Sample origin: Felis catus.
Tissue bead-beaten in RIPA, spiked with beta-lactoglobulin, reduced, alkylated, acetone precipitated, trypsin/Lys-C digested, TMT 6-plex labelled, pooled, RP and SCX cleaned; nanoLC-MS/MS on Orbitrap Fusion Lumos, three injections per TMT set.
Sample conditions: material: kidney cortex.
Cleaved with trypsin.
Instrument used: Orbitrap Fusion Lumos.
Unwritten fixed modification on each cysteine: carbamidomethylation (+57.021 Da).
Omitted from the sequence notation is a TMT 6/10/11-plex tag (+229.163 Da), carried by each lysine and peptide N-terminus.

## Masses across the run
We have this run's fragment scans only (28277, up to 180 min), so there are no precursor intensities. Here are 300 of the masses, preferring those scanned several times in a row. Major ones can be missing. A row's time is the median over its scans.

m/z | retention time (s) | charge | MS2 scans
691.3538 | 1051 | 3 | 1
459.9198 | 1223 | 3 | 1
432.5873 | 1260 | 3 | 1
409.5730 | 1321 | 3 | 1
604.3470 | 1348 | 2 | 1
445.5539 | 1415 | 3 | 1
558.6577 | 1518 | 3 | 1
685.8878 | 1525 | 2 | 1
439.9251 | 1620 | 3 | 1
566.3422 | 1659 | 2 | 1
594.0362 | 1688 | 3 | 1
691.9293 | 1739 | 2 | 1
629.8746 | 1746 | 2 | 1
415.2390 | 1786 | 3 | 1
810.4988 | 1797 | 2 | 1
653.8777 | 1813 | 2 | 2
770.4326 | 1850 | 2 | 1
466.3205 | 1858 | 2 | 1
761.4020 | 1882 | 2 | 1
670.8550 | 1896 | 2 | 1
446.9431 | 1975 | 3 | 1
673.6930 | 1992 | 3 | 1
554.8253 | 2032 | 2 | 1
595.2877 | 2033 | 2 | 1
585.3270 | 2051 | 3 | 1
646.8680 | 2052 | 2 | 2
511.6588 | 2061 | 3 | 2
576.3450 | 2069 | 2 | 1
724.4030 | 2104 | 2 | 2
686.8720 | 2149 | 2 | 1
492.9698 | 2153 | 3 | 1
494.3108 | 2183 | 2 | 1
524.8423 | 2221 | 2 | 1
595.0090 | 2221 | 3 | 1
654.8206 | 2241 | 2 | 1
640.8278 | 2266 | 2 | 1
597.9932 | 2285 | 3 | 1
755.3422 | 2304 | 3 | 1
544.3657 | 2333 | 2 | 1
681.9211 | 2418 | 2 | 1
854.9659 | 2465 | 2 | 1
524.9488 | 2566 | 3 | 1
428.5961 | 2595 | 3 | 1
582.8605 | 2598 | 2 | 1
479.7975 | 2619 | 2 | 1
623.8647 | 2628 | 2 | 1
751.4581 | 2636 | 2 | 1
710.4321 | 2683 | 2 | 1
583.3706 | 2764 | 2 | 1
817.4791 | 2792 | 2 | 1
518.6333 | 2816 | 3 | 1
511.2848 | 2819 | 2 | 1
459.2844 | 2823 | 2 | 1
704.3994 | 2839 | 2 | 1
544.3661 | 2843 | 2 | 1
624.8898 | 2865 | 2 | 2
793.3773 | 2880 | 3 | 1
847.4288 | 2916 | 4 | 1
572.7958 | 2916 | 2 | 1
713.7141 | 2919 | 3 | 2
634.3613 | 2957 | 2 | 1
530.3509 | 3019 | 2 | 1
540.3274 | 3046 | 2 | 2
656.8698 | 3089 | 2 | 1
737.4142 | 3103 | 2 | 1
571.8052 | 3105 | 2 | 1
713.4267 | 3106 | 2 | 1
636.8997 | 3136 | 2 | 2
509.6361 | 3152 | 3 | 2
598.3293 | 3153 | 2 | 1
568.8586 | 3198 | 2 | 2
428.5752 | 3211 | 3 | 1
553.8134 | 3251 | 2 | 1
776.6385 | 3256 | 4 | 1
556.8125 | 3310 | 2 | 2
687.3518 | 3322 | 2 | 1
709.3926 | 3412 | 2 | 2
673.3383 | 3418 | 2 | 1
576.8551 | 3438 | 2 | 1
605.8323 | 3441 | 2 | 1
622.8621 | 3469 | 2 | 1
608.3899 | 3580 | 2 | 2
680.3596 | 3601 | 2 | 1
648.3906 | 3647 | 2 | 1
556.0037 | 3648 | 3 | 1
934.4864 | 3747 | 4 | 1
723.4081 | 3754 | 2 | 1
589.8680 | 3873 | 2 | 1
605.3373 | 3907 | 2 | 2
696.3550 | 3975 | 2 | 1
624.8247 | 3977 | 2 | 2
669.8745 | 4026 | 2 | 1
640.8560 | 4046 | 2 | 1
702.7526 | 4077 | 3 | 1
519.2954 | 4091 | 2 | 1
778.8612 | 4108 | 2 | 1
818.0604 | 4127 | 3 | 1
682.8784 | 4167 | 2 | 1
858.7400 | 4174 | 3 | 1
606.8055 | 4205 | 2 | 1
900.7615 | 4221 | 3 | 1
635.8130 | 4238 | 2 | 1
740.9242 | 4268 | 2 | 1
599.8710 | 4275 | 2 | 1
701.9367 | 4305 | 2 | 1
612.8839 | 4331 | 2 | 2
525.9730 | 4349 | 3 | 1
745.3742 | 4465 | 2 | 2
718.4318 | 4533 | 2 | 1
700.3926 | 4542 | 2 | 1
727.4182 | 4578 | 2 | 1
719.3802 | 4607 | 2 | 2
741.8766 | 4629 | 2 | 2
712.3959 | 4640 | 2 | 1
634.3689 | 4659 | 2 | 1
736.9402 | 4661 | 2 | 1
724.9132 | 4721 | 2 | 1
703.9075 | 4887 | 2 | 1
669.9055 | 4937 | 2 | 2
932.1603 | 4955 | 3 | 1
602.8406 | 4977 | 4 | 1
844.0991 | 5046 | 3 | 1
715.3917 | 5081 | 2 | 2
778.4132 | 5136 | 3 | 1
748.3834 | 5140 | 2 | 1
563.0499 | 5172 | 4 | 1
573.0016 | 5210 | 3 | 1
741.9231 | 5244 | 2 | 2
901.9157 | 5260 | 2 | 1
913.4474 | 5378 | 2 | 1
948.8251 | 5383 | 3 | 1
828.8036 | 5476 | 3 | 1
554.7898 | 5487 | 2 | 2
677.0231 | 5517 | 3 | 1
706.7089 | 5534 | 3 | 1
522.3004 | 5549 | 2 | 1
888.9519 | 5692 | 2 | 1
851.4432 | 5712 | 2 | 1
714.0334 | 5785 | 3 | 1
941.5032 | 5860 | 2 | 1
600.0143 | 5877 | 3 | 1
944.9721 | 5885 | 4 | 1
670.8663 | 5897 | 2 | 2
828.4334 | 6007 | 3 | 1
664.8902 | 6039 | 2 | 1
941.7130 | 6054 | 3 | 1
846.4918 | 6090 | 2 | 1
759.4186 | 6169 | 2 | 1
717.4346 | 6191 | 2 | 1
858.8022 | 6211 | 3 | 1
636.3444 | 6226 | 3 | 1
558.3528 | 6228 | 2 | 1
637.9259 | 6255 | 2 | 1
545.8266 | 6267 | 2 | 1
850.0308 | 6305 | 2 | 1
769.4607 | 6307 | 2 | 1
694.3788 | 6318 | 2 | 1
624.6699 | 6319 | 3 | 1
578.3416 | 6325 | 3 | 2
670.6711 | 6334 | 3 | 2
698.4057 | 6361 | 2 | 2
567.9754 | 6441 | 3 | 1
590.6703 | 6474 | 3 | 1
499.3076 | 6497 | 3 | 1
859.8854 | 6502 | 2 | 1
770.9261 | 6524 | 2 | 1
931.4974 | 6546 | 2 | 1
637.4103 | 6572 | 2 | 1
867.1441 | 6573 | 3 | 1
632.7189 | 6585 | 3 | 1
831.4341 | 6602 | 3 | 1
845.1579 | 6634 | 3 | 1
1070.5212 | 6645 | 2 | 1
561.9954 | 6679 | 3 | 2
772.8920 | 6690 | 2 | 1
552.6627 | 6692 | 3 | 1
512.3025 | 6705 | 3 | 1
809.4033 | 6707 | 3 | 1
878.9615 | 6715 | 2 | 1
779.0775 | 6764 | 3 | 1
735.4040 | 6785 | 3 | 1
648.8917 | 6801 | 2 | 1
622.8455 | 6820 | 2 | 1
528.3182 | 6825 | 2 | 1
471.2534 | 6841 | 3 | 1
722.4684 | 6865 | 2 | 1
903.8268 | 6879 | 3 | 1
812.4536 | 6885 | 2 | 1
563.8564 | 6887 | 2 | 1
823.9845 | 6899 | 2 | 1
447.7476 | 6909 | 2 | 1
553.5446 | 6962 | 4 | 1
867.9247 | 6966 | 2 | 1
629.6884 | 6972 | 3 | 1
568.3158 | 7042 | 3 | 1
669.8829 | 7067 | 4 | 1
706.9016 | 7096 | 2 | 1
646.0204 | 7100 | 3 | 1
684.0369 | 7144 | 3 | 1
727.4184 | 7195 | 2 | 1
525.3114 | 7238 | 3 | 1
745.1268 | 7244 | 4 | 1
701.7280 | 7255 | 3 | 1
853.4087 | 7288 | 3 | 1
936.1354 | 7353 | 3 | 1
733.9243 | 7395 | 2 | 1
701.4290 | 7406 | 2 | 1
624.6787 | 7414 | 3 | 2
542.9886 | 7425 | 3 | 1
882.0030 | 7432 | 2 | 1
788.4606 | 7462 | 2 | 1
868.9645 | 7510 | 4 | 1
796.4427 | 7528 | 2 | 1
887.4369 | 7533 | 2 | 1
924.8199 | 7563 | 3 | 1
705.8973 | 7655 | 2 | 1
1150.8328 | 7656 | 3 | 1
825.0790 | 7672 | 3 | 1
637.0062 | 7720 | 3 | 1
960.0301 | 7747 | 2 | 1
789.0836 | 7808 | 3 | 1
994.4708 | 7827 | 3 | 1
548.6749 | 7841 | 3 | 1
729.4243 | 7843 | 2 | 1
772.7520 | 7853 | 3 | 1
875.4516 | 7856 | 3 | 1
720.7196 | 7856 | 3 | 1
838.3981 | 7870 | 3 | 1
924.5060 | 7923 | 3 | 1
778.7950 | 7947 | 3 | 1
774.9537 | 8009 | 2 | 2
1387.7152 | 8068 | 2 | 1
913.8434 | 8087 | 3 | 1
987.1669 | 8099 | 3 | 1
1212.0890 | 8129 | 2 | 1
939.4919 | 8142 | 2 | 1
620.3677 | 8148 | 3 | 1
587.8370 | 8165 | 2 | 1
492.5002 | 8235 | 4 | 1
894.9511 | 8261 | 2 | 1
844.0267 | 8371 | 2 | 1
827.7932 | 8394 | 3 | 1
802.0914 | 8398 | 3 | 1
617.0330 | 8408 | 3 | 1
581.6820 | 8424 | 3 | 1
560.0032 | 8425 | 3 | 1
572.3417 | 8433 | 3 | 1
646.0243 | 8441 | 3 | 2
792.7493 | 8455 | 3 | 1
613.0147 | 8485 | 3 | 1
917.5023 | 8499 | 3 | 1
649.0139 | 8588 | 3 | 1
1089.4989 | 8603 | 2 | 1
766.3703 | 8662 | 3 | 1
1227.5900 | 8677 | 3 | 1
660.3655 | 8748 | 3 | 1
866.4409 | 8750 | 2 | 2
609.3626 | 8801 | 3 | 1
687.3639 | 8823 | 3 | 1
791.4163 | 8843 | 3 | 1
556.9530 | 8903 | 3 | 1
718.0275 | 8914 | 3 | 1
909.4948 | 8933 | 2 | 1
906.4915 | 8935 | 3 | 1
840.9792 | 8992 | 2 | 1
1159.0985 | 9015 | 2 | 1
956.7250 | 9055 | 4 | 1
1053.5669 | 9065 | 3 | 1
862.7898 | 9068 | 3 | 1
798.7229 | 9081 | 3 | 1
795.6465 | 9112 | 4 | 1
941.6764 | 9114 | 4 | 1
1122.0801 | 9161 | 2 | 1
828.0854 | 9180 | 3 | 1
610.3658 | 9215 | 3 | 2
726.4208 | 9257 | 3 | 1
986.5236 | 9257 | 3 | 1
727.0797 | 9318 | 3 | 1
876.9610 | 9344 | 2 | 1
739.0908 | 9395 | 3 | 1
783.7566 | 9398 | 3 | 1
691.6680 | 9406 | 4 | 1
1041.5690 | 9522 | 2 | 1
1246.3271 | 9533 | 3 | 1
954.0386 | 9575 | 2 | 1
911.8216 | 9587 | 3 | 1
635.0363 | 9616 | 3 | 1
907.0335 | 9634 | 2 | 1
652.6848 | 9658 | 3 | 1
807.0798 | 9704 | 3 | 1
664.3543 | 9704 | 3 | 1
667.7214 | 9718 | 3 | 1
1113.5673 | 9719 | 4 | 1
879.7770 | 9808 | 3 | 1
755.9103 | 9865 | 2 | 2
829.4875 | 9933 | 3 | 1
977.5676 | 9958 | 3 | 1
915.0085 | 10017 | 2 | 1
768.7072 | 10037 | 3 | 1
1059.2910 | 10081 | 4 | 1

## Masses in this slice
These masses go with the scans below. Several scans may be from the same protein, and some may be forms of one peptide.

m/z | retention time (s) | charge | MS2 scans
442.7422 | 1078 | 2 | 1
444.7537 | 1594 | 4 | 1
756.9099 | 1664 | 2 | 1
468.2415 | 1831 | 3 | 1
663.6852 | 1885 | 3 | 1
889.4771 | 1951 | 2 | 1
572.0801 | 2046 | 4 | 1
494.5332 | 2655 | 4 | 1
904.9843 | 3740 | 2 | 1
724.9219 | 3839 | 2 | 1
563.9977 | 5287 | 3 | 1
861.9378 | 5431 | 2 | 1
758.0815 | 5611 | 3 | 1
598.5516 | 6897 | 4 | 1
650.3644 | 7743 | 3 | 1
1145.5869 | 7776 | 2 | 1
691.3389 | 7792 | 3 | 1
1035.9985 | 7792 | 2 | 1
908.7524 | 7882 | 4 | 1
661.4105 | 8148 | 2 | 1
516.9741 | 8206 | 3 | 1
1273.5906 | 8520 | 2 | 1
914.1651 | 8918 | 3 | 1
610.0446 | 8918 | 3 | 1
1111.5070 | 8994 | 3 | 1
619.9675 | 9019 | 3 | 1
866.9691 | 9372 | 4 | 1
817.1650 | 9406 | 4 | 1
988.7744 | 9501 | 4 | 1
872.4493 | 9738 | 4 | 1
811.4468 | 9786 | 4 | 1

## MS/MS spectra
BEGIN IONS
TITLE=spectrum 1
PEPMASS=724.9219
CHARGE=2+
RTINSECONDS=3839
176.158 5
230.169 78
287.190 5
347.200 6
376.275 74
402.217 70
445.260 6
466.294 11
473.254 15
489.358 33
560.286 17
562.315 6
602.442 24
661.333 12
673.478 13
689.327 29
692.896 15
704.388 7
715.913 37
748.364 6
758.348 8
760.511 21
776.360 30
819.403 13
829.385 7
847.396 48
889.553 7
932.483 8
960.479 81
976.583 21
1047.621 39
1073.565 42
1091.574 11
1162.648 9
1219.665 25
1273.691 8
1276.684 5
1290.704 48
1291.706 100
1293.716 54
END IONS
Explained peaks: 376.28 y1, 489.36 y2, 602.44 y3, 673.48 y4, 760.51 y5, 889.55 y6, 976.58 y7, 1047.62 y8, 1162.65 y9, 287.19 b1, 402.22 b2, 473.25 b3, 560.29 b4, 689.33 b5, 776.36 b6, 847.40 b7, 960.48 b8, 1073.57 b9, 758.35 b6-H2O, 829.39 b7-H2O, 445.26 a3, 661.33 a5, 748.36 a6, 819.40 a7, 932.48 a8, 715.91 precursor-H2O^2+, 230.17 whole tag
Potential peptides: {"GDASESALLK": "99%"}
Protein: Sodium/potassium-transporting ATPase subunit alpha (ATP1A1, A0ABI8A2Q4)

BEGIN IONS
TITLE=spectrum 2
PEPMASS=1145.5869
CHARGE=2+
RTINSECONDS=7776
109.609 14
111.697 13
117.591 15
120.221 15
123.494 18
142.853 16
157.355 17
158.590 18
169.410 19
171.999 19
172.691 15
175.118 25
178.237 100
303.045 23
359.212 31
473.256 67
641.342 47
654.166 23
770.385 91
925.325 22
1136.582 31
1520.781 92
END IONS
Explained peaks: 175.12 y1, 1520.78 y15, 359.21 b1, 473.26 b2, 641.34 b4, 770.39 b5, 1136.58 precursor-H2O^2+
Potential peptides: {"ENPAEPGAVTGSATVTAFWR": "90%"}
Protein: Aspartate dehydrogenase domain-containing protein (A0ABI8AL06)

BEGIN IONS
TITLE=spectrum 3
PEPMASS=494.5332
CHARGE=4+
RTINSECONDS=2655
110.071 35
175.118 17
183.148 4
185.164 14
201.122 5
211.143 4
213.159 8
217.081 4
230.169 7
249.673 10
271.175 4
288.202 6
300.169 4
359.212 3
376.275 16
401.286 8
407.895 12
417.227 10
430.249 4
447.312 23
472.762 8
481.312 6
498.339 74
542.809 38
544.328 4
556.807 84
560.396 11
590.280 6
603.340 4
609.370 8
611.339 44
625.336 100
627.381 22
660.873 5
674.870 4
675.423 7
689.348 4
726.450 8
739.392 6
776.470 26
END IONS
Explained peaks: 175.12 y1, 288.20 y2, 401.29 y3, 498.34 y4, 249.67 y4^2+, 627.38 y5, 726.45 y6, 359.21 b1, 430.25 b2, 590.28 b3, 689.35 b4, 472.76 b6^2+, 556.81 b8^2+, 625.34 b9^2+, 417.23 b9^3+, 674.87 b10^2+, 739.39 b11^2+, 271.18 y2-NH3, 481.31 y4-NH3, 609.37 y5-H2O, 183.15 int PL-CO, 211.14 int PL, 110.07 imm. H, 230.17 whole tag
Potential peptides: {"EACVVRPAHVEPLLR": "99%"}
Protein: Nicotinate phosphoribosyltransferase (NAPRT, A0ABI7VUL0)

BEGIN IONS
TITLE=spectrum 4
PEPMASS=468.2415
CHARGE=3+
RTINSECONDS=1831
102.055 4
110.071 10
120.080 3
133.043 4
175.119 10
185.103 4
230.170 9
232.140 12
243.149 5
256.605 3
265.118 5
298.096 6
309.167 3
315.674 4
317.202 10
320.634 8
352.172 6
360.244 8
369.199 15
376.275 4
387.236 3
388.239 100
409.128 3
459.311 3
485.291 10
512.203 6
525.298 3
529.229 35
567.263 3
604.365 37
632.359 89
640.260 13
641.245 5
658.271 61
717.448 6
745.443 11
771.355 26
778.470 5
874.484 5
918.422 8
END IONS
Explained peaks: 175.12 y1, 232.14 y2, 369.20 y3, 185.10 y3^2+, 529.23 y4, 265.12 y4^2+, 658.27 y5, 771.36 y6, 918.42 y7, 317.20 b1, 388.24 b2, 485.29 b3, 632.36 b4, 745.44 b5, 874.48 b6, 352.17 y3-NH3, 512.20 y4-NH3, 256.61 y4-NH3^2+, 640.26 y5-H2O, 641.25 y5-NH3, 320.63 y5-H2O^2+, 360.24 a2, 604.37 a4, 717.45 a5, 298.10 int CH, 102.06 imm. E, 110.07 imm. H, 120.08 imm. F, 133.04 imm. C(cam), 230.17 whole tag
Potential peptides: {"SAPFIECHGR": "95%"}
Protein: Collagen IV NC1 domain-containing protein (COL4A1, A0ABI7WFR4)

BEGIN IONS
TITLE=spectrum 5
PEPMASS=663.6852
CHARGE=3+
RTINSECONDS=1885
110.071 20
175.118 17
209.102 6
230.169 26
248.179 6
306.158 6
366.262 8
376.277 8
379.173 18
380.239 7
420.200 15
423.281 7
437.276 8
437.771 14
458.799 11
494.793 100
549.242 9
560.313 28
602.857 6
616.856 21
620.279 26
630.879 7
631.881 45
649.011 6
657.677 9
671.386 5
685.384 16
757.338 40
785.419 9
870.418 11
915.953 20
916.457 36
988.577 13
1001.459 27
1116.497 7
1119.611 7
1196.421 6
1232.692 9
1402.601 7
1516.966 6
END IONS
Explained peaks: 175.12 y1, 306.16 y2, 420.20 y3, 549.24 y4, 620.28 y5, 757.34 y6, 379.17 y6^2+, 870.42 y7, 1001.46 y8, 1116.50 y9, 1402.60 y12, 437.28 b4^2+, 988.58 b5, 494.79 b5^2+, 1119.61 b6, 560.31 b6^2+, 1232.69 b7, 616.86 b7^2+, 685.38 b8^2+, 785.42 b10^2+, 657.68 precursor-H2O^3+, 209.10 int HA, 110.07 imm. H, 230.17 whole tag
Potential peptides: {"KTANDMIHAENMR": "99%"}
Protein: FERM domain-containing protein (MSN, A0ABI7X2K5)

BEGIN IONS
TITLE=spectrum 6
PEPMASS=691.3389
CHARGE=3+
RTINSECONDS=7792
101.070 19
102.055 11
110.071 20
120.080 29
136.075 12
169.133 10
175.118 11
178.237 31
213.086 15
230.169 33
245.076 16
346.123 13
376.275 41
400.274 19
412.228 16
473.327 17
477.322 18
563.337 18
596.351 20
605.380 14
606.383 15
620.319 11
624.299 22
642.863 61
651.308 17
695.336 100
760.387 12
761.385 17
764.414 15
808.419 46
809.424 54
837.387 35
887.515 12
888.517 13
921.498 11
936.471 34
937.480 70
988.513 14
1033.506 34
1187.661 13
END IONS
Explained peaks: 175.12 y1, 651.31 y5, 837.39 y6, 1033.51 y8, 400.27 b2, 563.34 b3, 764.41 b5, 102.06 imm. E, 120.08 imm. F, 136.08 imm. Y, 230.17 whole tag
Potential peptides: {"AVYSNNCPVWEEAFR as its M+1 isotope": "98%"}
Protein: Extended synaptotagmin 1 (ESYT1, A0ABI7ZPZ3)

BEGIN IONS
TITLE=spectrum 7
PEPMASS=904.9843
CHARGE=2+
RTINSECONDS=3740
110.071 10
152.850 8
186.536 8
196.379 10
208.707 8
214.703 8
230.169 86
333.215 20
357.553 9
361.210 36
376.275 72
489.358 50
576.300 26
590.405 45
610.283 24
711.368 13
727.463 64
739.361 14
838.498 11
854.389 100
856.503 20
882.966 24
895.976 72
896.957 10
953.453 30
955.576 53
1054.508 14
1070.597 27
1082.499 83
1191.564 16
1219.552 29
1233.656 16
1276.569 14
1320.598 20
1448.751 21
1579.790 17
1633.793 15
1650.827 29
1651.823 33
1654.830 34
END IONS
Explained peaks: 376.28 y1, 489.36 y2, 590.41 y3, 727.46 y4, 856.50 y5, 955.58 y6, 1070.60 y7, 1233.66 y8, 1448.75 y10, 361.21 b1, 576.30 b3, 739.36 b4, 854.39 b5, 953.45 b6, 1082.50 b7, 1219.55 b8, 610.28 b8^2+, 1320.60 b9, 838.50 y5-H2O, 333.22 a1, 711.37 a4, 1054.51 a7, 1191.56 a8, 895.98 precursor-H2O^2+, 110.07 imm. H, 230.17 whole tag
Potential peptides: {"MTNYDVEHTIK": "99%"}
Protein: Annexin (ANXA6, A0ABI7Y8N5)

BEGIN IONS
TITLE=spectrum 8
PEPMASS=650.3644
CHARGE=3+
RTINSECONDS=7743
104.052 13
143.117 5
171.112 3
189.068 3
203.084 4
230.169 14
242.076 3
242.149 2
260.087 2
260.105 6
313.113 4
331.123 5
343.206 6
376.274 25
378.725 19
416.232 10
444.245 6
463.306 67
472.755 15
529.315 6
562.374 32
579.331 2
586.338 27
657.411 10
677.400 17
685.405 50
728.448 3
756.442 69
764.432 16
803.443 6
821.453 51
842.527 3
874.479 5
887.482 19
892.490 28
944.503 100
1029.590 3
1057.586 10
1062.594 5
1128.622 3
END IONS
Explained peaks: 376.27 y1, 463.31 y2, 562.37 y3, 677.40 y4, 764.43 y5, 821.45 y6, 892.49 y7, 1062.59 y9, 416.23 b2, 529.32 b3, 586.34 b4, 685.41 b5, 756.44 b6, 887.48 b7, 944.50 b8, 1057.59 b9, 1128.62 b10, 803.44 y6-H2O, 874.48 y7-H2O, 657.41 a5, 728.45 a6, 1029.59 a9, 143.12 int IG-CO, 171.11 int IG, 189.07 int MG, 203.08 int AM, 242.08 int GSD-H2O, 242.15 int GIA, 260.09 int GSD, 260.11 int AMG, 331.12 int AGSD, 104.05 imm. M, 230.17 whole tag
Potential peptides: {"ADIGVAMGIAGSDVSK": "99%"}
Protein: Sodium/potassium-transporting ATPase subunit alpha (ATP1A1, A0ABI8A2Q4)

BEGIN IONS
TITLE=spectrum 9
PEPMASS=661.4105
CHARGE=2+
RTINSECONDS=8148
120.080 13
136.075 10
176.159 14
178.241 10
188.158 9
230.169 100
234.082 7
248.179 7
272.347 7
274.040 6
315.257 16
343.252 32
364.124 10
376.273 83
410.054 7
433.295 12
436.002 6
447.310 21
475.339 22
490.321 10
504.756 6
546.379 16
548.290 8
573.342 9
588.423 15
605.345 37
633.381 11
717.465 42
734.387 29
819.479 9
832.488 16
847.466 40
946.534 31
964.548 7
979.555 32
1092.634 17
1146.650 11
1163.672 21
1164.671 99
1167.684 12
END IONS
Explained peaks: 376.27 y1, 475.34 y2, 588.42 y3, 717.47 y4, 832.49 y5, 979.56 y6, 343.25 b1, 490.32 b2, 605.35 b3, 734.39 b4, 847.47 b5, 946.53 b6, 315.26 a1, 819.48 a5, 120.08 imm. F, 230.17 whole tag
Potential peptides: {"LFDELVK": "99%"}
Protein: Adenosine kinase (ADK, A0ABI8A0C3)

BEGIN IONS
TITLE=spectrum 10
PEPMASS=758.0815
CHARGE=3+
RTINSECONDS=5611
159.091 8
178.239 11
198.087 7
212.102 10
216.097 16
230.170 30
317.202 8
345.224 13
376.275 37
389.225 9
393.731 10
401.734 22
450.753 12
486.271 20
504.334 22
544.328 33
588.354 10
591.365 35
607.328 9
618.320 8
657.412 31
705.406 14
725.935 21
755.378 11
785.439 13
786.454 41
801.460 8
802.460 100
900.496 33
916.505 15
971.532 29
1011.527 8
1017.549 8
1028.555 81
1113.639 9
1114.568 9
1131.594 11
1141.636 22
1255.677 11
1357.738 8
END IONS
Explained peaks: 376.28 y1, 504.33 y2, 591.37 y3, 705.41 y4, 802.46 y5, 401.73 y5^2+, 916.51 y6, 1017.55 y7, 1131.59 y8, 317.20 b1, 544.33 b3, 657.41 b4, 786.45 b5, 900.50 b6, 971.53 b7, 1028.56 b8, 1141.64 b9, 1255.68 b10, 785.44 y5-NH3, 1114.57 y8-NH3, 1011.53 b8-NH3, 1113.64 a9, 198.09 int NT-H2O, 212.10 int NP, 216.10 int NT, 230.17 whole tag
Potential peptides: {"SLNLENAGINTNPNSQK": "99%"}
Protein: thioredoxin-disulfide reductase (NADPH) (TXNRD2, A0ABI7ZHH9)

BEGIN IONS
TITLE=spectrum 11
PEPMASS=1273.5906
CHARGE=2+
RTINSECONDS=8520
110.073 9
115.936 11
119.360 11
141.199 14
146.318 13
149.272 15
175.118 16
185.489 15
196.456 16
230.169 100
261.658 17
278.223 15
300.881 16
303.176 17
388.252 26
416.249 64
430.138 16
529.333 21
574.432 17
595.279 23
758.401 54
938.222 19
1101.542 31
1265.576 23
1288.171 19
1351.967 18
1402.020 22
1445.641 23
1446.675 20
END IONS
Explained peaks: 175.12 y1, 303.18 y2, 595.28 y4, 1445.64 y11, 416.25 b1, 529.33 b2, 758.40 b4, 1101.54 b7, 388.25 a1, 230.17 whole tag
Potential peptides: {"WINDVEDSYGQQWTYEQR": "90%"}
Protein: Sodium/potassium-transporting ATPase subunit alpha (ATP1A1, A0ABI8A2Q4)

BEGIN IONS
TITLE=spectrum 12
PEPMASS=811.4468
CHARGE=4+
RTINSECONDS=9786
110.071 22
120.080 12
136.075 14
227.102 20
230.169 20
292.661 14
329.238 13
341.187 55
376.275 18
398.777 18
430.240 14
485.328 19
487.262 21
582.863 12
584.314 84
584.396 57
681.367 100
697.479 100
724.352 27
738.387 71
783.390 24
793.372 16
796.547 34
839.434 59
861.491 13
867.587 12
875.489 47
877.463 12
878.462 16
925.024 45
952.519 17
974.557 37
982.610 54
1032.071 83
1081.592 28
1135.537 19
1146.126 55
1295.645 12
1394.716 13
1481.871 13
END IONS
Explained peaks: 430.24 y4, 487.26 y5, 584.31 y6, 292.66 y6^2+, 681.37 y7, 341.19 y7^2+, 738.39 y8, 839.43 y9, 952.52 y10, 1295.65 y13, 1394.72 y14, 329.24 b1, 485.33 b3, 584.40 b4, 697.48 b5, 796.55 b6, 867.59 b7, 982.61 b8, 1481.87 b13, 875.49 b15^2+, 925.02 b16^2+, 974.56 b17^2+, 1032.07 b18^2+, 1146.13 b20^2+, 1081.59 precursor^3+, 110.07 imm. H, 230.17 whole tag
Potential peptides: {"VVGVLVADLSLADMHVVDVELTGPPGPTGR": "99%"}
Protein: Aspartate dehydrogenase domain-containing protein (A0ABI8AL06)

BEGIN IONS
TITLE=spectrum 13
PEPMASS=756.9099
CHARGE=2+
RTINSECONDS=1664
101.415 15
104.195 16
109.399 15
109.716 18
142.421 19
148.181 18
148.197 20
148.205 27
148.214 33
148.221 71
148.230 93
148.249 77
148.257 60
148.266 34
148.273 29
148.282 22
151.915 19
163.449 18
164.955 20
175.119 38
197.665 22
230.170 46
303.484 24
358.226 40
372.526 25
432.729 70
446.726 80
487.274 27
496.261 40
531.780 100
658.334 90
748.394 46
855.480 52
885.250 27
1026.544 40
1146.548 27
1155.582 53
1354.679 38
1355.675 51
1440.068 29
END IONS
Explained peaks: 175.12 y1, 855.48 y7, 1026.54 y9, 1155.58 y10, 358.23 b1, 487.27 b2, 658.33 b4, 446.73 b6^2+, 496.26 b7^2+, 531.78 b8^2+, 748.39 precursor-NH3^2+, 230.17 whole tag
Potential peptides: {"QEGNPHVALYR": "99%"}
Protein: Hypoxia up-regulated protein 1 (HYOU1, A0ABI7ZPE1)

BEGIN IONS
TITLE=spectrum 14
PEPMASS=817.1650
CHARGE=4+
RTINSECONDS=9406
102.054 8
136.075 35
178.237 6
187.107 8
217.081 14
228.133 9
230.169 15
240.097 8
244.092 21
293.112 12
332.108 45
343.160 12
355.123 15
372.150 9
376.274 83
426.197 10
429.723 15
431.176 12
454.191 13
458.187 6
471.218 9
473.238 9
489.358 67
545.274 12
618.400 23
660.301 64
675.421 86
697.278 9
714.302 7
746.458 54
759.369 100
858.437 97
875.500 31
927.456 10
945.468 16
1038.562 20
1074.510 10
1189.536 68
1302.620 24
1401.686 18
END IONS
Explained peaks: 376.27 y1, 489.36 y2, 618.40 y3, 675.42 y4, 746.46 y5, 875.50 y6, 1038.56 y7, 545.27 b3, 660.30 b4, 759.37 b5, 858.44 b6, 945.47 b7, 1074.51 b8, 1189.54 b9, 1302.62 b10, 1401.69 b11, 927.46 b7-H2O, 187.11 int VS, 217.08 int SE, 228.13 int VQ, 244.09 int QD, 293.11 int YE, 332.11 int SED, 343.16 int QDV, 372.15 int QQD, 431.18 int VSED, 458.19 int DVQD, 471.22 int VQQD, 102.05 imm. E, 136.08 imm. Y, 230.17 whole tag
Potential peptides: {"EADDVVSEDLVQQDVQDLYEAGELK": "99%"}
Protein: Annexin (ANXA6, A0ABI7Y8N5)

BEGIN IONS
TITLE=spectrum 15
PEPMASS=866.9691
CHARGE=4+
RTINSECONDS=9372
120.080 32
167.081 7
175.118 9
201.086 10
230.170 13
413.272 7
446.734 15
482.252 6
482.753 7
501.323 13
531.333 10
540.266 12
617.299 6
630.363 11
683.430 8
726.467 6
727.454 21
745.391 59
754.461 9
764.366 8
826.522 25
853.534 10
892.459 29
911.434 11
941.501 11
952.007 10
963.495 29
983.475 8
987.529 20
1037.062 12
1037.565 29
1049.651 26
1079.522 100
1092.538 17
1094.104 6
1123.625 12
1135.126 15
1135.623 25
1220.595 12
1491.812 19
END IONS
Explained peaks: 175.12 y1, 617.30 y5, 764.37 y6, 911.43 y7, 1079.52 y9, 540.27 y9^2+, 501.32 b3, 630.36 b4, 745.39 b5, 892.46 b6, 963.50 b7, 1092.54 b8, 1220.60 b9, 952.01 b13^2+, 987.53 b14^2+, 1037.06 b15^2+, 1135.13 b17-H2O^2+, 1135.62 b17-NH3^2+, 201.09 int AE, 413.27 int VITV, 683.43 int PIKD, 754.46 int PIKDA, 853.53 int PIKDAV, 120.08 imm. F, 230.17 whole tag, 1037.57 b15^2+ M+1
Potential peptides: {"SLAEDFAEQPIKDAVITVPAFFNQAER": "99%"}
Protein: Hypoxia up-regulated protein 1 (HYOU1, A0ABI7ZPE1)

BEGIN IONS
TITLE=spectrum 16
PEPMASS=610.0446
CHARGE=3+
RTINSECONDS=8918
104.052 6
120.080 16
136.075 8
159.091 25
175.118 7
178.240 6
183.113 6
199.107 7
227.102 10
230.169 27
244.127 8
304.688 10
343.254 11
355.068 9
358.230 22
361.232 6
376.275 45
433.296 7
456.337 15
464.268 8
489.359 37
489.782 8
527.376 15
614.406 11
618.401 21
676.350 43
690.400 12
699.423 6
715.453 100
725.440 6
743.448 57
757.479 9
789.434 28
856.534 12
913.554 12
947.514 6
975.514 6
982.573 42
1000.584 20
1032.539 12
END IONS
Explained peaks: 376.28 y1, 489.36 y2, 618.40 y3, 715.45 y4, 358.23 y4^2+, 343.25 b1, 456.34 b2, 527.38 b3, 614.41 b4, 743.45 b5, 856.53 b6, 913.55 b7, 1000.58 b8, 725.44 b5-H2O, 982.57 b8-H2O, 199.11 int PE-CO, 227.10 int PE, 230.17 whole tag
Potential peptides: {"IIASELGSLPELK": "99%"}
Protein: leucine--tRNA ligase (LARS1, A0ABI7Y1U2)

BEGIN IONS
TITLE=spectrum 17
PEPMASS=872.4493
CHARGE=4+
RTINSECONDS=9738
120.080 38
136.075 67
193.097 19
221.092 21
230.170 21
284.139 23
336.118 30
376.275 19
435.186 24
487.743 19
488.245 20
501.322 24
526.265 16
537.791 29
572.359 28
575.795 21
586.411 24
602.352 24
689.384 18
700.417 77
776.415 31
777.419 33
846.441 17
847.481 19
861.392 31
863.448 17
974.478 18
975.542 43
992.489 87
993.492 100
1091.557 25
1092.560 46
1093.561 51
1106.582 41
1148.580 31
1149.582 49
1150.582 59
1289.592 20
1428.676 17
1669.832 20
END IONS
Explained peaks: 861.39 y7, 974.48 y8, 487.74 y8^2+, 1289.59 y11, 1669.83 y15, 501.32 b3, 572.36 b4, 700.42 b5, 847.48 b6, 975.54 b7, 1106.58 b8, 526.27 int PWLE, 120.08 imm. F, 230.17 whole tag, 488.25 y8^2+ M+1
Potential peptides: {"TVAAQFQMPWLESVPIAVSNNIDEEELAR": "90%"}
Protein: Nicotinate phosphoribosyltransferase (NAPRT, A0ABI7VUL0)

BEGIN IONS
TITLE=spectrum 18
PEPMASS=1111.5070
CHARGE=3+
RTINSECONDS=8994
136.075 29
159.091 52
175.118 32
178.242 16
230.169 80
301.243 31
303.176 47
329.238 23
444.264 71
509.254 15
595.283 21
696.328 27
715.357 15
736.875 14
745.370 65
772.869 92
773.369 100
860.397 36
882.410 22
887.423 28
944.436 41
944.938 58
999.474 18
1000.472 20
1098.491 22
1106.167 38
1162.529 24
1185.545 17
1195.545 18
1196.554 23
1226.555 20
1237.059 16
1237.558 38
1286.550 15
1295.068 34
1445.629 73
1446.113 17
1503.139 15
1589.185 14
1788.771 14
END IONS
Against scan 11, the neutral mass is about 786.33 Da heavier. Shared peaks include that scan's y1, y2, y4 and y11.
Explained peaks: 175.12 y1, 303.18 y2, 595.28 y4, 696.33 y5, 882.41 y6, 1195.55 y9, 1445.63 y11, 1788.77 y14, 1237.06 y19^2+, 329.24 b1, 444.26 b2, 745.37 b4, 860.40 b5, 715.36 b9^2+, 772.87 b10^2+, 944.44 b13^2+, 999.47 b6-NH3, 1185.55 b7-NH3, 301.24 a1, 136.08 imm. Y, 159.09 imm. W, 230.17 whole tag, 773.37 b10^2+ M+1, 944.94 b13^2+ M+1, 1000.47 b6-NH3 M+1, 1196.55 y9 M+1, 1237.56 y19^2+ M+1
Potential peptides: {"VDWDDRWINDVEDSYGQQWTYEQR": "99%"}
Protein: Sodium/potassium-transporting ATPase subunit alpha (ATP1A1, A0ABI8A2Q4)

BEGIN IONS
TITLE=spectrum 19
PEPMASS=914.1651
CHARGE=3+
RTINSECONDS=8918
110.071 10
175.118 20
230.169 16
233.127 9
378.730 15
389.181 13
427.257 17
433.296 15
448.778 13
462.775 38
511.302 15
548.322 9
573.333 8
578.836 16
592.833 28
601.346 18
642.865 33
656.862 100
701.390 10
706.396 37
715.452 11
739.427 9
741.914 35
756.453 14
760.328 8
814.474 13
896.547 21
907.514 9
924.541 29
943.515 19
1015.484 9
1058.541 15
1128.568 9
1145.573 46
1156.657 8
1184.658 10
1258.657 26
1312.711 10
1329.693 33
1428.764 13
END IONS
Explained peaks: 175.12 y1, 573.33 y5, 701.39 y6, 814.47 y7, 943.52 y8, 1058.54 y9, 1145.57 y10, 1258.66 y11, 1329.69 y12, 1428.76 y13, 756.45 b4, 378.73 b4^2+, 427.26 b5^2+, 924.54 b6, 462.78 b6^2+, 511.30 b7^2+, 1184.66 b8, 592.83 b8^2+, 1312.71 b9, 656.86 b9^2+, 706.40 b10^2+, 741.91 b11^2+, 739.43 b4-NH3, 907.51 b6-NH3, 896.55 a6, 1156.66 a8, 389.18 int PYQ, 230.17 whole tag
Potential peptides: {"RLEQPAPYQVALSDELQALVDR": "99%"}
Protein: Nicotinate phosphoribosyltransferase (NAPRT, A0ABI7VUL0)

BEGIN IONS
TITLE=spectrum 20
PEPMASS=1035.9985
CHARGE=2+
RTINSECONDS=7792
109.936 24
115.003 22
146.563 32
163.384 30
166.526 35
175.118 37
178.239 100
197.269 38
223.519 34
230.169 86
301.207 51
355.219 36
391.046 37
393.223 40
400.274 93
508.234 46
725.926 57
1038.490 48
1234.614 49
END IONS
Explained peaks: 175.12 y1, 393.22 y3, 301.21 b1, 400.27 b2, 1038.49 b7, 1234.61 b9, 230.17 whole tag
Potential peptides: {"AVYSNNCPVWEEAFR": "90%"}
Protein: Extended synaptotagmin 1 (ESYT1, A0ABI7ZPZ3)

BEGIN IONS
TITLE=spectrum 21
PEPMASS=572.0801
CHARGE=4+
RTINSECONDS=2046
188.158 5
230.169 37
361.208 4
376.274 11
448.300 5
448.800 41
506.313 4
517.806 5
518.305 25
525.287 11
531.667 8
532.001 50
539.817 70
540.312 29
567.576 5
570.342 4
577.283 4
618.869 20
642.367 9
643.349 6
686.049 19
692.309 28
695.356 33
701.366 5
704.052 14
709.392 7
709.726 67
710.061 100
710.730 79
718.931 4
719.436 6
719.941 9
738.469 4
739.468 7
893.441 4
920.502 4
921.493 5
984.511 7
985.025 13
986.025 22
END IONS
Explained peaks: 376.27 y1, 448.80 y3^2+, 506.31 y4^2+, 570.34 y5^2+, 618.87 y6^2+, 532.00 y7^3+, 642.37 y10^3+, 361.21 b1, 577.28 b3, 692.31 b4, 525.29 b5^2+, 695.36 b8^2+, 567.58 precursor-H2O^4+, 230.17 whole tag
Potential peptides: {"MSEDKPQDYKK": "99%"}
Protein: Catenin beta 1 (CTNNB1, A0ABI7WMP4)

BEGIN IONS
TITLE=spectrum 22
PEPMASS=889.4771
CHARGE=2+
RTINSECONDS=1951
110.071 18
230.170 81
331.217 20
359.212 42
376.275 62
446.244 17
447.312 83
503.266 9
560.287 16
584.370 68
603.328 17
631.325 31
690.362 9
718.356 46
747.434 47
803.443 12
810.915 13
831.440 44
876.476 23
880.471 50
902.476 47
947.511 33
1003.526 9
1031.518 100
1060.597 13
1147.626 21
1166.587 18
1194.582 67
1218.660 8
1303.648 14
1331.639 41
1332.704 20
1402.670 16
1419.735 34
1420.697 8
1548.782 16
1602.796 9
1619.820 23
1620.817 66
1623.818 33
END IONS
Explained peaks: 376.28 y1, 447.31 y2, 584.37 y3, 747.43 y4, 876.48 y5, 947.51 y6, 1060.60 y7, 1147.63 y8, 1218.66 y9, 1332.70 y11, 1419.74 y12, 359.21 b1, 446.24 b2, 503.27 b3, 560.29 b4, 631.33 b5, 718.36 b6, 831.44 b7, 902.48 b8, 1031.52 b9, 1194.58 b10, 1331.64 b11, 1402.67 b12, 331.22 a1, 603.33 a5, 690.36 a6, 803.44 a7, 1003.53 a9, 1166.59 a10, 1303.65 a11, 880.47 precursor-H2O^2+, 110.07 imm. H, 230.17 whole tag
Potential peptides: {"ESGGASLAEYHAK": "99%"}
Protein: Apolipoprotein A-I (APOA1, A0ABI7YH13)

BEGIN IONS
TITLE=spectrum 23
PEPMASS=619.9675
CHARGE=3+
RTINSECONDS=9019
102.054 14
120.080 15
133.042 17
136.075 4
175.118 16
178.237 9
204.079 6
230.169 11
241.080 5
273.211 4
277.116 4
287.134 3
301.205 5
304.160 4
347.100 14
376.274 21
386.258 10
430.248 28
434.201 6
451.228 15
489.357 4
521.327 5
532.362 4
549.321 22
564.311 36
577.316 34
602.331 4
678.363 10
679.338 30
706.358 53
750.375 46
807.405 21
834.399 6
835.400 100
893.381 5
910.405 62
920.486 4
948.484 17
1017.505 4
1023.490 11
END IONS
Explained peaks: 175.12 y1, 304.16 y2, 451.23 y3, 564.31 y4, 679.34 y5, 750.38 y6, 910.41 y7, 1023.49 y8, 301.21 b1, 430.25 b2, 577.32 b3, 706.36 b4, 835.40 b5, 948.48 b6, 287.13 y2-NH3, 434.20 y3-NH3, 893.38 y7-NH3, 273.21 a1, 549.32 a3, 678.36 a4, 807.41 a5, 920.49 a6, 277.12 int EF, 347.10 int CAD, 102.05 imm. E, 120.08 imm. F, 133.04 imm. C(cam), 230.17 whole tag
Potential peptides: {"AEFEELCADLFER": "99%"}
Protein: Hypoxia up-regulated protein 1 (HYOU1, A0ABI7ZPE1)

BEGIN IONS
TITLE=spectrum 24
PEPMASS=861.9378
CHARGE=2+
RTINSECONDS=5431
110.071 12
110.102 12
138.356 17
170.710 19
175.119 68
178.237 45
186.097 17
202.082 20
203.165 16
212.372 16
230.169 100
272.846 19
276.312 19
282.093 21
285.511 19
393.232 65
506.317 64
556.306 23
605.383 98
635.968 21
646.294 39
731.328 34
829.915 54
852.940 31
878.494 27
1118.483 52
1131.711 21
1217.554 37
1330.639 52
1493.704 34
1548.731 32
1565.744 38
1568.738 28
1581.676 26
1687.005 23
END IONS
Explained peaks: 175.12 y1, 731.33 y6, 1118.48 y9, 1217.55 y10, 1330.64 y11, 393.23 b1, 506.32 b2, 605.38 b3, 878.49 b5, 230.17 whole tag
Potential peptides: {"YLVICNPSEQDR": "99%"}
Protein: Alpha-mannosidase (MAN2A1, A0ABI7Y408)

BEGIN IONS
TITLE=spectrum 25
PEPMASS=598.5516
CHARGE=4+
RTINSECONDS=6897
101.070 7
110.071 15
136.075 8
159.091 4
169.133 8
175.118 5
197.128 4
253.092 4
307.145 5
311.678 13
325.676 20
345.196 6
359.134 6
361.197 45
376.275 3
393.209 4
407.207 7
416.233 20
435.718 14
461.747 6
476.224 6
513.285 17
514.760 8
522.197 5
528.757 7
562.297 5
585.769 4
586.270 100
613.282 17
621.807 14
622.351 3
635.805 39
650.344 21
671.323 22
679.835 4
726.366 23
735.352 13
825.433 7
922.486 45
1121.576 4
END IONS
Explained peaks: 175.12 y1, 361.20 y2, 476.22 y3, 613.28 y4, 307.15 y4^2+, 726.37 y5, 825.43 y6, 922.49 y7, 461.75 y7^2+, 1121.58 y9, 345.20 b1, 416.23 b2, 513.29 b3, 650.34 b4, 325.68 b4^2+, 407.21 b5^2+, 435.72 b6^2+, 528.76 b7^2+, 586.27 b8^2+, 635.81 b9^2+, 671.32 b10^2+, 735.35 b11^2+, 622.35 a4, 169.13 int PV-CO, 197.13 int PV, 253.09 int HD, 359.13 int GWD, 522.20 int YGWD, 562.30 int PVLHD, 101.07 imm. Q, 110.07 imm. H, 136.08 imm. Y, 159.09 imm. W
Potential peptides: {"DAPHYGWDVAQPVLHDWR": "99%"}
Protein: thioredoxin-disulfide reductase (NADPH) (TXNRD2, A0ABI7ZHH9)

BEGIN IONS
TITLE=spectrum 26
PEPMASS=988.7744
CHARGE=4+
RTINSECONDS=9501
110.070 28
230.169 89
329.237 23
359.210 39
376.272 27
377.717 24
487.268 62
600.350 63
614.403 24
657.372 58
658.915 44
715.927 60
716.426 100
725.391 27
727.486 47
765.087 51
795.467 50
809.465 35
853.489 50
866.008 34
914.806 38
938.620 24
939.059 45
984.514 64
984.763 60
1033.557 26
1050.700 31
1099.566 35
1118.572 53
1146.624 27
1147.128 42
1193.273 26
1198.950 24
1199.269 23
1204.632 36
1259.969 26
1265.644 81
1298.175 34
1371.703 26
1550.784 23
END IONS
Explained peaks: 376.27 y1, 725.39 y10^2+, 1146.62 y15^2+, 359.21 b1, 487.27 b2, 600.35 b3, 657.37 b4, 853.49 b6, 230.17 whole tag, 1147.13 y15^2+ M+1
Potential peptides: {"EQIGPVTQEFWDNLEKETEVLRQEMSK as its M+1 isotope": "85%"}
Protein: Apolipoprotein A-I (APOA1, A0ABI7YH13)

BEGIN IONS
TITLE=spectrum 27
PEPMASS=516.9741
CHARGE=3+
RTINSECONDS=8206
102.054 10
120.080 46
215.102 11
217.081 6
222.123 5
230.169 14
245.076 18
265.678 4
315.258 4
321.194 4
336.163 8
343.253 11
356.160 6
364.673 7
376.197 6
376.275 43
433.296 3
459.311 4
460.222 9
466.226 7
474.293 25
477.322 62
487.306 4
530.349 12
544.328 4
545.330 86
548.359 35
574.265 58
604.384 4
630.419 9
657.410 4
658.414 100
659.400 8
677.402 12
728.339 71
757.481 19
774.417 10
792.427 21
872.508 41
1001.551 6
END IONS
Explained peaks: 376.28 y1, 477.32 y2, 548.36 y3, 677.40 y4, 792.43 y5, 343.25 b1, 474.29 b2, 545.33 b3, 658.41 b4, 757.48 b5, 872.51 b6, 1001.55 b7, 459.31 y2-H2O, 530.35 y3-H2O, 265.68 y3-H2O^2+, 774.42 y5-H2O, 315.26 a1, 630.42 a4, 215.10 int VD, 217.08 int DE-CO, 245.08 int DE, 102.05 imm. E, 230.17 whole tag
Potential peptides: {"LMAIVDEATK": "99%"}
Protein: Apolipoprotein A-I (APOA1, A0ABI7YH13)

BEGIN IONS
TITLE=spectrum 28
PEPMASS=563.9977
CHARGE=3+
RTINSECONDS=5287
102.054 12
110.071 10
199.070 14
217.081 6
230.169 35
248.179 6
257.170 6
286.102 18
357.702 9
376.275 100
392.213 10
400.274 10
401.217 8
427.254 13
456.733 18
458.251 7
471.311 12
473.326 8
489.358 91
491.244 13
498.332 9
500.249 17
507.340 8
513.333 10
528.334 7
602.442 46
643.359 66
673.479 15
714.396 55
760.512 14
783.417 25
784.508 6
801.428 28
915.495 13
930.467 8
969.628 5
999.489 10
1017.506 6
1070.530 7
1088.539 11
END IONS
Against scan 1, the neutral mass is about 241.14 Da heavier. The peaks in common include scan 1's y1, y2, y3, y4 and y5. Shifted by that mass: scan 1's b1 to 528.33 (b4 here), b2 to 643.36 (b5 here), b3 to 714.40 (b6 here), b4 to 801.43 (b7 here), b5 to 930.47 (b8 here).
Explained peaks: 376.28 y1, 489.36 y2, 602.44 y3, 673.48 y4, 760.51 y5, 400.27 b2, 471.31 b3, 528.33 b4, 643.36 b5, 714.40 b6, 801.43 b7, 930.47 b8, 1017.51 b9, 1088.54 b10, 783.42 b7-H2O, 999.49 b9-H2O, 1070.53 b10-H2O, 199.07 int SE-H2O, 217.08 int SE, 102.05 imm. E, 230.17 whole tag
Potential peptides: {"AVAGDASESALLK": "99%"}
Protein: Sodium/potassium-transporting ATPase subunit alpha (ATP1A1, A0ABI8A2Q4)

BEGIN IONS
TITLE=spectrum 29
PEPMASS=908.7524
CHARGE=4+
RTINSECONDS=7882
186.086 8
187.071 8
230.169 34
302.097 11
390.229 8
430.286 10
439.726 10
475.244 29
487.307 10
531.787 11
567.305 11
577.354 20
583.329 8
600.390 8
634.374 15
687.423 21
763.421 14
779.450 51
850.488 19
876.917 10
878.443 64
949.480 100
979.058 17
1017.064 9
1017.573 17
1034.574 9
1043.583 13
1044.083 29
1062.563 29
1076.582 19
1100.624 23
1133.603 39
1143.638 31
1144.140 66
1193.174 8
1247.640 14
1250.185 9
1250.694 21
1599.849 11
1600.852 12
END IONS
Explained peaks: 583.33 y5, 779.45 y7, 390.23 y7^2+, 850.49 y8, 1076.58 y10, 567.31 y11^2+, 1599.85 y15, 979.06 y16^2+, 1043.58 y17^2+, 1143.64 y19^2+, 1193.17 y20^2+, 430.29 b2, 577.35 b3, 634.37 b4, 763.42 b5, 878.44 b6, 949.48 b7, 1062.56 b8, 1133.60 b9, 1247.64 b10, 1017.06 b15^2+, 1250.19 b19^2+, 1034.57 y17-H2O^2+, 186.09 int AN, 187.07 int GE, 302.10 int GED, 487.31 int EK, 600.39 int IEK, 687.42 int SIEK, 230.17 whole tag, 1017.57 b15^2+ M+1, 1044.08 y17^2+ M+1, 1144.14 y19^2+ M+1, 1250.69 b19^2+ M+1, 1600.85 y15 M+1
Potential peptides: {"SIFGEDALANVSIEKPIQQGPEAPVTGHIR": "99%"}
Protein: Coatomer subunit beta (COPB1, A0ABI7YM31)

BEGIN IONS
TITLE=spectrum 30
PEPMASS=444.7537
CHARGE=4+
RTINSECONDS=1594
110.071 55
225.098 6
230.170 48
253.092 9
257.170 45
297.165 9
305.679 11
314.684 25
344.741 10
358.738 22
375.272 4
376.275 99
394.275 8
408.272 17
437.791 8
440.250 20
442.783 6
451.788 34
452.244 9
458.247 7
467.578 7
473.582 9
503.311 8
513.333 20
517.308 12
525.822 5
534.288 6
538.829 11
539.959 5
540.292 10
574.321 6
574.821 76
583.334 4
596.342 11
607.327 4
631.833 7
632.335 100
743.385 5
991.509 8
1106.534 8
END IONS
Explained peaks: 376.28 y1, 513.33 y2, 257.17 y2^2+, 314.68 y3^2+, 743.39 y4, 358.74 b2^2+, 408.27 b3^2+, 451.79 b4^2+, 517.31 b5^2+, 574.82 b6^2+, 632.34 b7^2+, 467.58 b8^3+, 305.68 y3-H2O^2+, 442.78 b4-H2O^2+, 440.25 precursor-H2O^4+, 225.10 int DH-CO, 253.09 int DH, 110.07 imm. H, 230.17 whole tag
Potential peptides: {"KEVSMDDHK": "98%"}
Protein: Sodium/potassium-transporting ATPase subunit alpha (ATP1A1, A0ABI8A2Q4)

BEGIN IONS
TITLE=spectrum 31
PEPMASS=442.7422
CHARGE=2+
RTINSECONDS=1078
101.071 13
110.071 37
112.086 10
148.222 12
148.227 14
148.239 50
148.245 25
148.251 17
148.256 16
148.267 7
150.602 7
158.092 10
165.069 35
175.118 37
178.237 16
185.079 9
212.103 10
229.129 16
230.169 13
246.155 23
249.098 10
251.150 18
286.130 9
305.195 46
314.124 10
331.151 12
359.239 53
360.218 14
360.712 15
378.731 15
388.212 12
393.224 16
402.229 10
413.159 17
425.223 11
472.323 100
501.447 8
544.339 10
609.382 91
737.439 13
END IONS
Explained peaks: none
Potential peptides: no confident match

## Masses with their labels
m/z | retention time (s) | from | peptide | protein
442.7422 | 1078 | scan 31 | unlabelled | -
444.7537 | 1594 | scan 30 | KEVSMDDHK | ATP1A1
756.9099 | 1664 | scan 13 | QEGNPHVALYR | HYOU1
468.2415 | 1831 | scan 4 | SAPFIECHGR | COL4A1
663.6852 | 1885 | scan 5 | KTANDMIHAENMR | MSN
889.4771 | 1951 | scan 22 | ESGGASLAEYHAK | APOA1
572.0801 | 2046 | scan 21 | MSEDKPQDYKK | CTNNB1
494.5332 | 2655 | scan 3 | EACVVRPAHVEPLLR | NAPRT
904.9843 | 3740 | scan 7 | MTNYDVEHTIK | ANXA6
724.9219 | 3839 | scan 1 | GDASESALLK | ATP1A1
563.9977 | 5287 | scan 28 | AVAGDASESALLK | ATP1A1
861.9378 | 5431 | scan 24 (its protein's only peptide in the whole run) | YLVICNPSEQDR | MAN2A1 (rests on one peptide)
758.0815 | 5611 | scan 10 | SLNLENAGINTNPNSQK | TXNRD2
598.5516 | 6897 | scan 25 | DAPHYGWDVAQPVLHDWR | TXNRD2
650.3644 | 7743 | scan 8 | ADIGVAMGIAGSDVSK | ATP1A1
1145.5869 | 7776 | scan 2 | ENPAEPGAVTGSATVTAFWR | Aspartate dehydrogenase domain-containing protein (A0ABI8AL06)
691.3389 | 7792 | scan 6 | AVYSNNCPVWEEAFR as its M+1 isotope | ESYT1
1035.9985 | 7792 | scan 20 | AVYSNNCPVWEEAFR | ESYT1
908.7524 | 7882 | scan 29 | SIFGEDALANVSIEKPIQQGPEAPVTGHIR | COPB1
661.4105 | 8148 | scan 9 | LFDELVK | ADK
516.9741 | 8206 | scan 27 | LMAIVDEATK | APOA1
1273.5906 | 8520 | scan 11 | WINDVEDSYGQQWTYEQR | ATP1A1
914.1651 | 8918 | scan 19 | RLEQPAPYQVALSDELQALVDR | NAPRT
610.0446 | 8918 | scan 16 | IIASELGSLPELK | LARS1
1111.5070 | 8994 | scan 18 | VDWDDRWINDVEDSYGQQWTYEQR | ATP1A1
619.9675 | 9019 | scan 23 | AEFEELCADLFER | HYOU1
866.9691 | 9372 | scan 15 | SLAEDFAEQPIKDAVITVPAFFNQAER | HYOU1
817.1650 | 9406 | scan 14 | EADDVVSEDLVQQDVQDLYEAGELK | ANXA6
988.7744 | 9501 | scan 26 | EQIGPVTQEFWDNLEKETEVLRQEMSK as its M+1 isotope | APOA1
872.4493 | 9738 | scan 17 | TVAAQFQMPWLESVPIAVSNNIDEEELAR | NAPRT
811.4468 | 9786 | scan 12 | VVGVLVADLSLADMHVVDVELTGPPGPTGR | Aspartate dehydrogenase domain-containing protein (A0ABI8AL06)

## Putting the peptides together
- Scans 1, 8, 11, 18, 28 and 30: 6 peptides of Sodium/potassium-transporting ATPase subunit alpha (ATP1A1, A0ABI8A2Q4). These scans cover residues 67-75, 476-488, 758-773 and 918-941 of its 1075 residues.
- Scans 2 and 12: 2 peptides of Aspartate dehydrogenase domain-containing protein (A0ABI8AL06). These scans cover residues 239-268 and 277-296 of its 313 residues.
- Scans 3, 17 and 19: 3 peptides of Nicotinate phosphoribosyltransferase (NAPRT, A0ABI7VUL0). These scans cover residues 337-365, 461-475 and 510-531 of its 538 residues.
- Scans 7 and 14: 2 peptides of Annexin (ANXA6, A0ABI7Y8N5). These scans cover residues 234-258 and 630-640 of its 734 residues.
- Scans 10 and 25: 2 peptides of thioredoxin-disulfide reductase (NADPH) (TXNRD2, A0ABI7ZHH9). These scans cover residues 85-102 and 300-316 of its 498 residues.
- Scans 13, 15 and 23: 3 peptides of Hypoxia up-regulated protein 1 (HYOU1, A0ABI7ZPE1). These scans cover residues 107-117, 159-185 and 346-358 of its 1000 residues.
- Scans 22, 26 and 27: 3 peptides of Apolipoprotein A-I (APOA1, A0ABI7YH13). These scans cover residues 135-161, 256-268 and 302-311 of its 316 residues.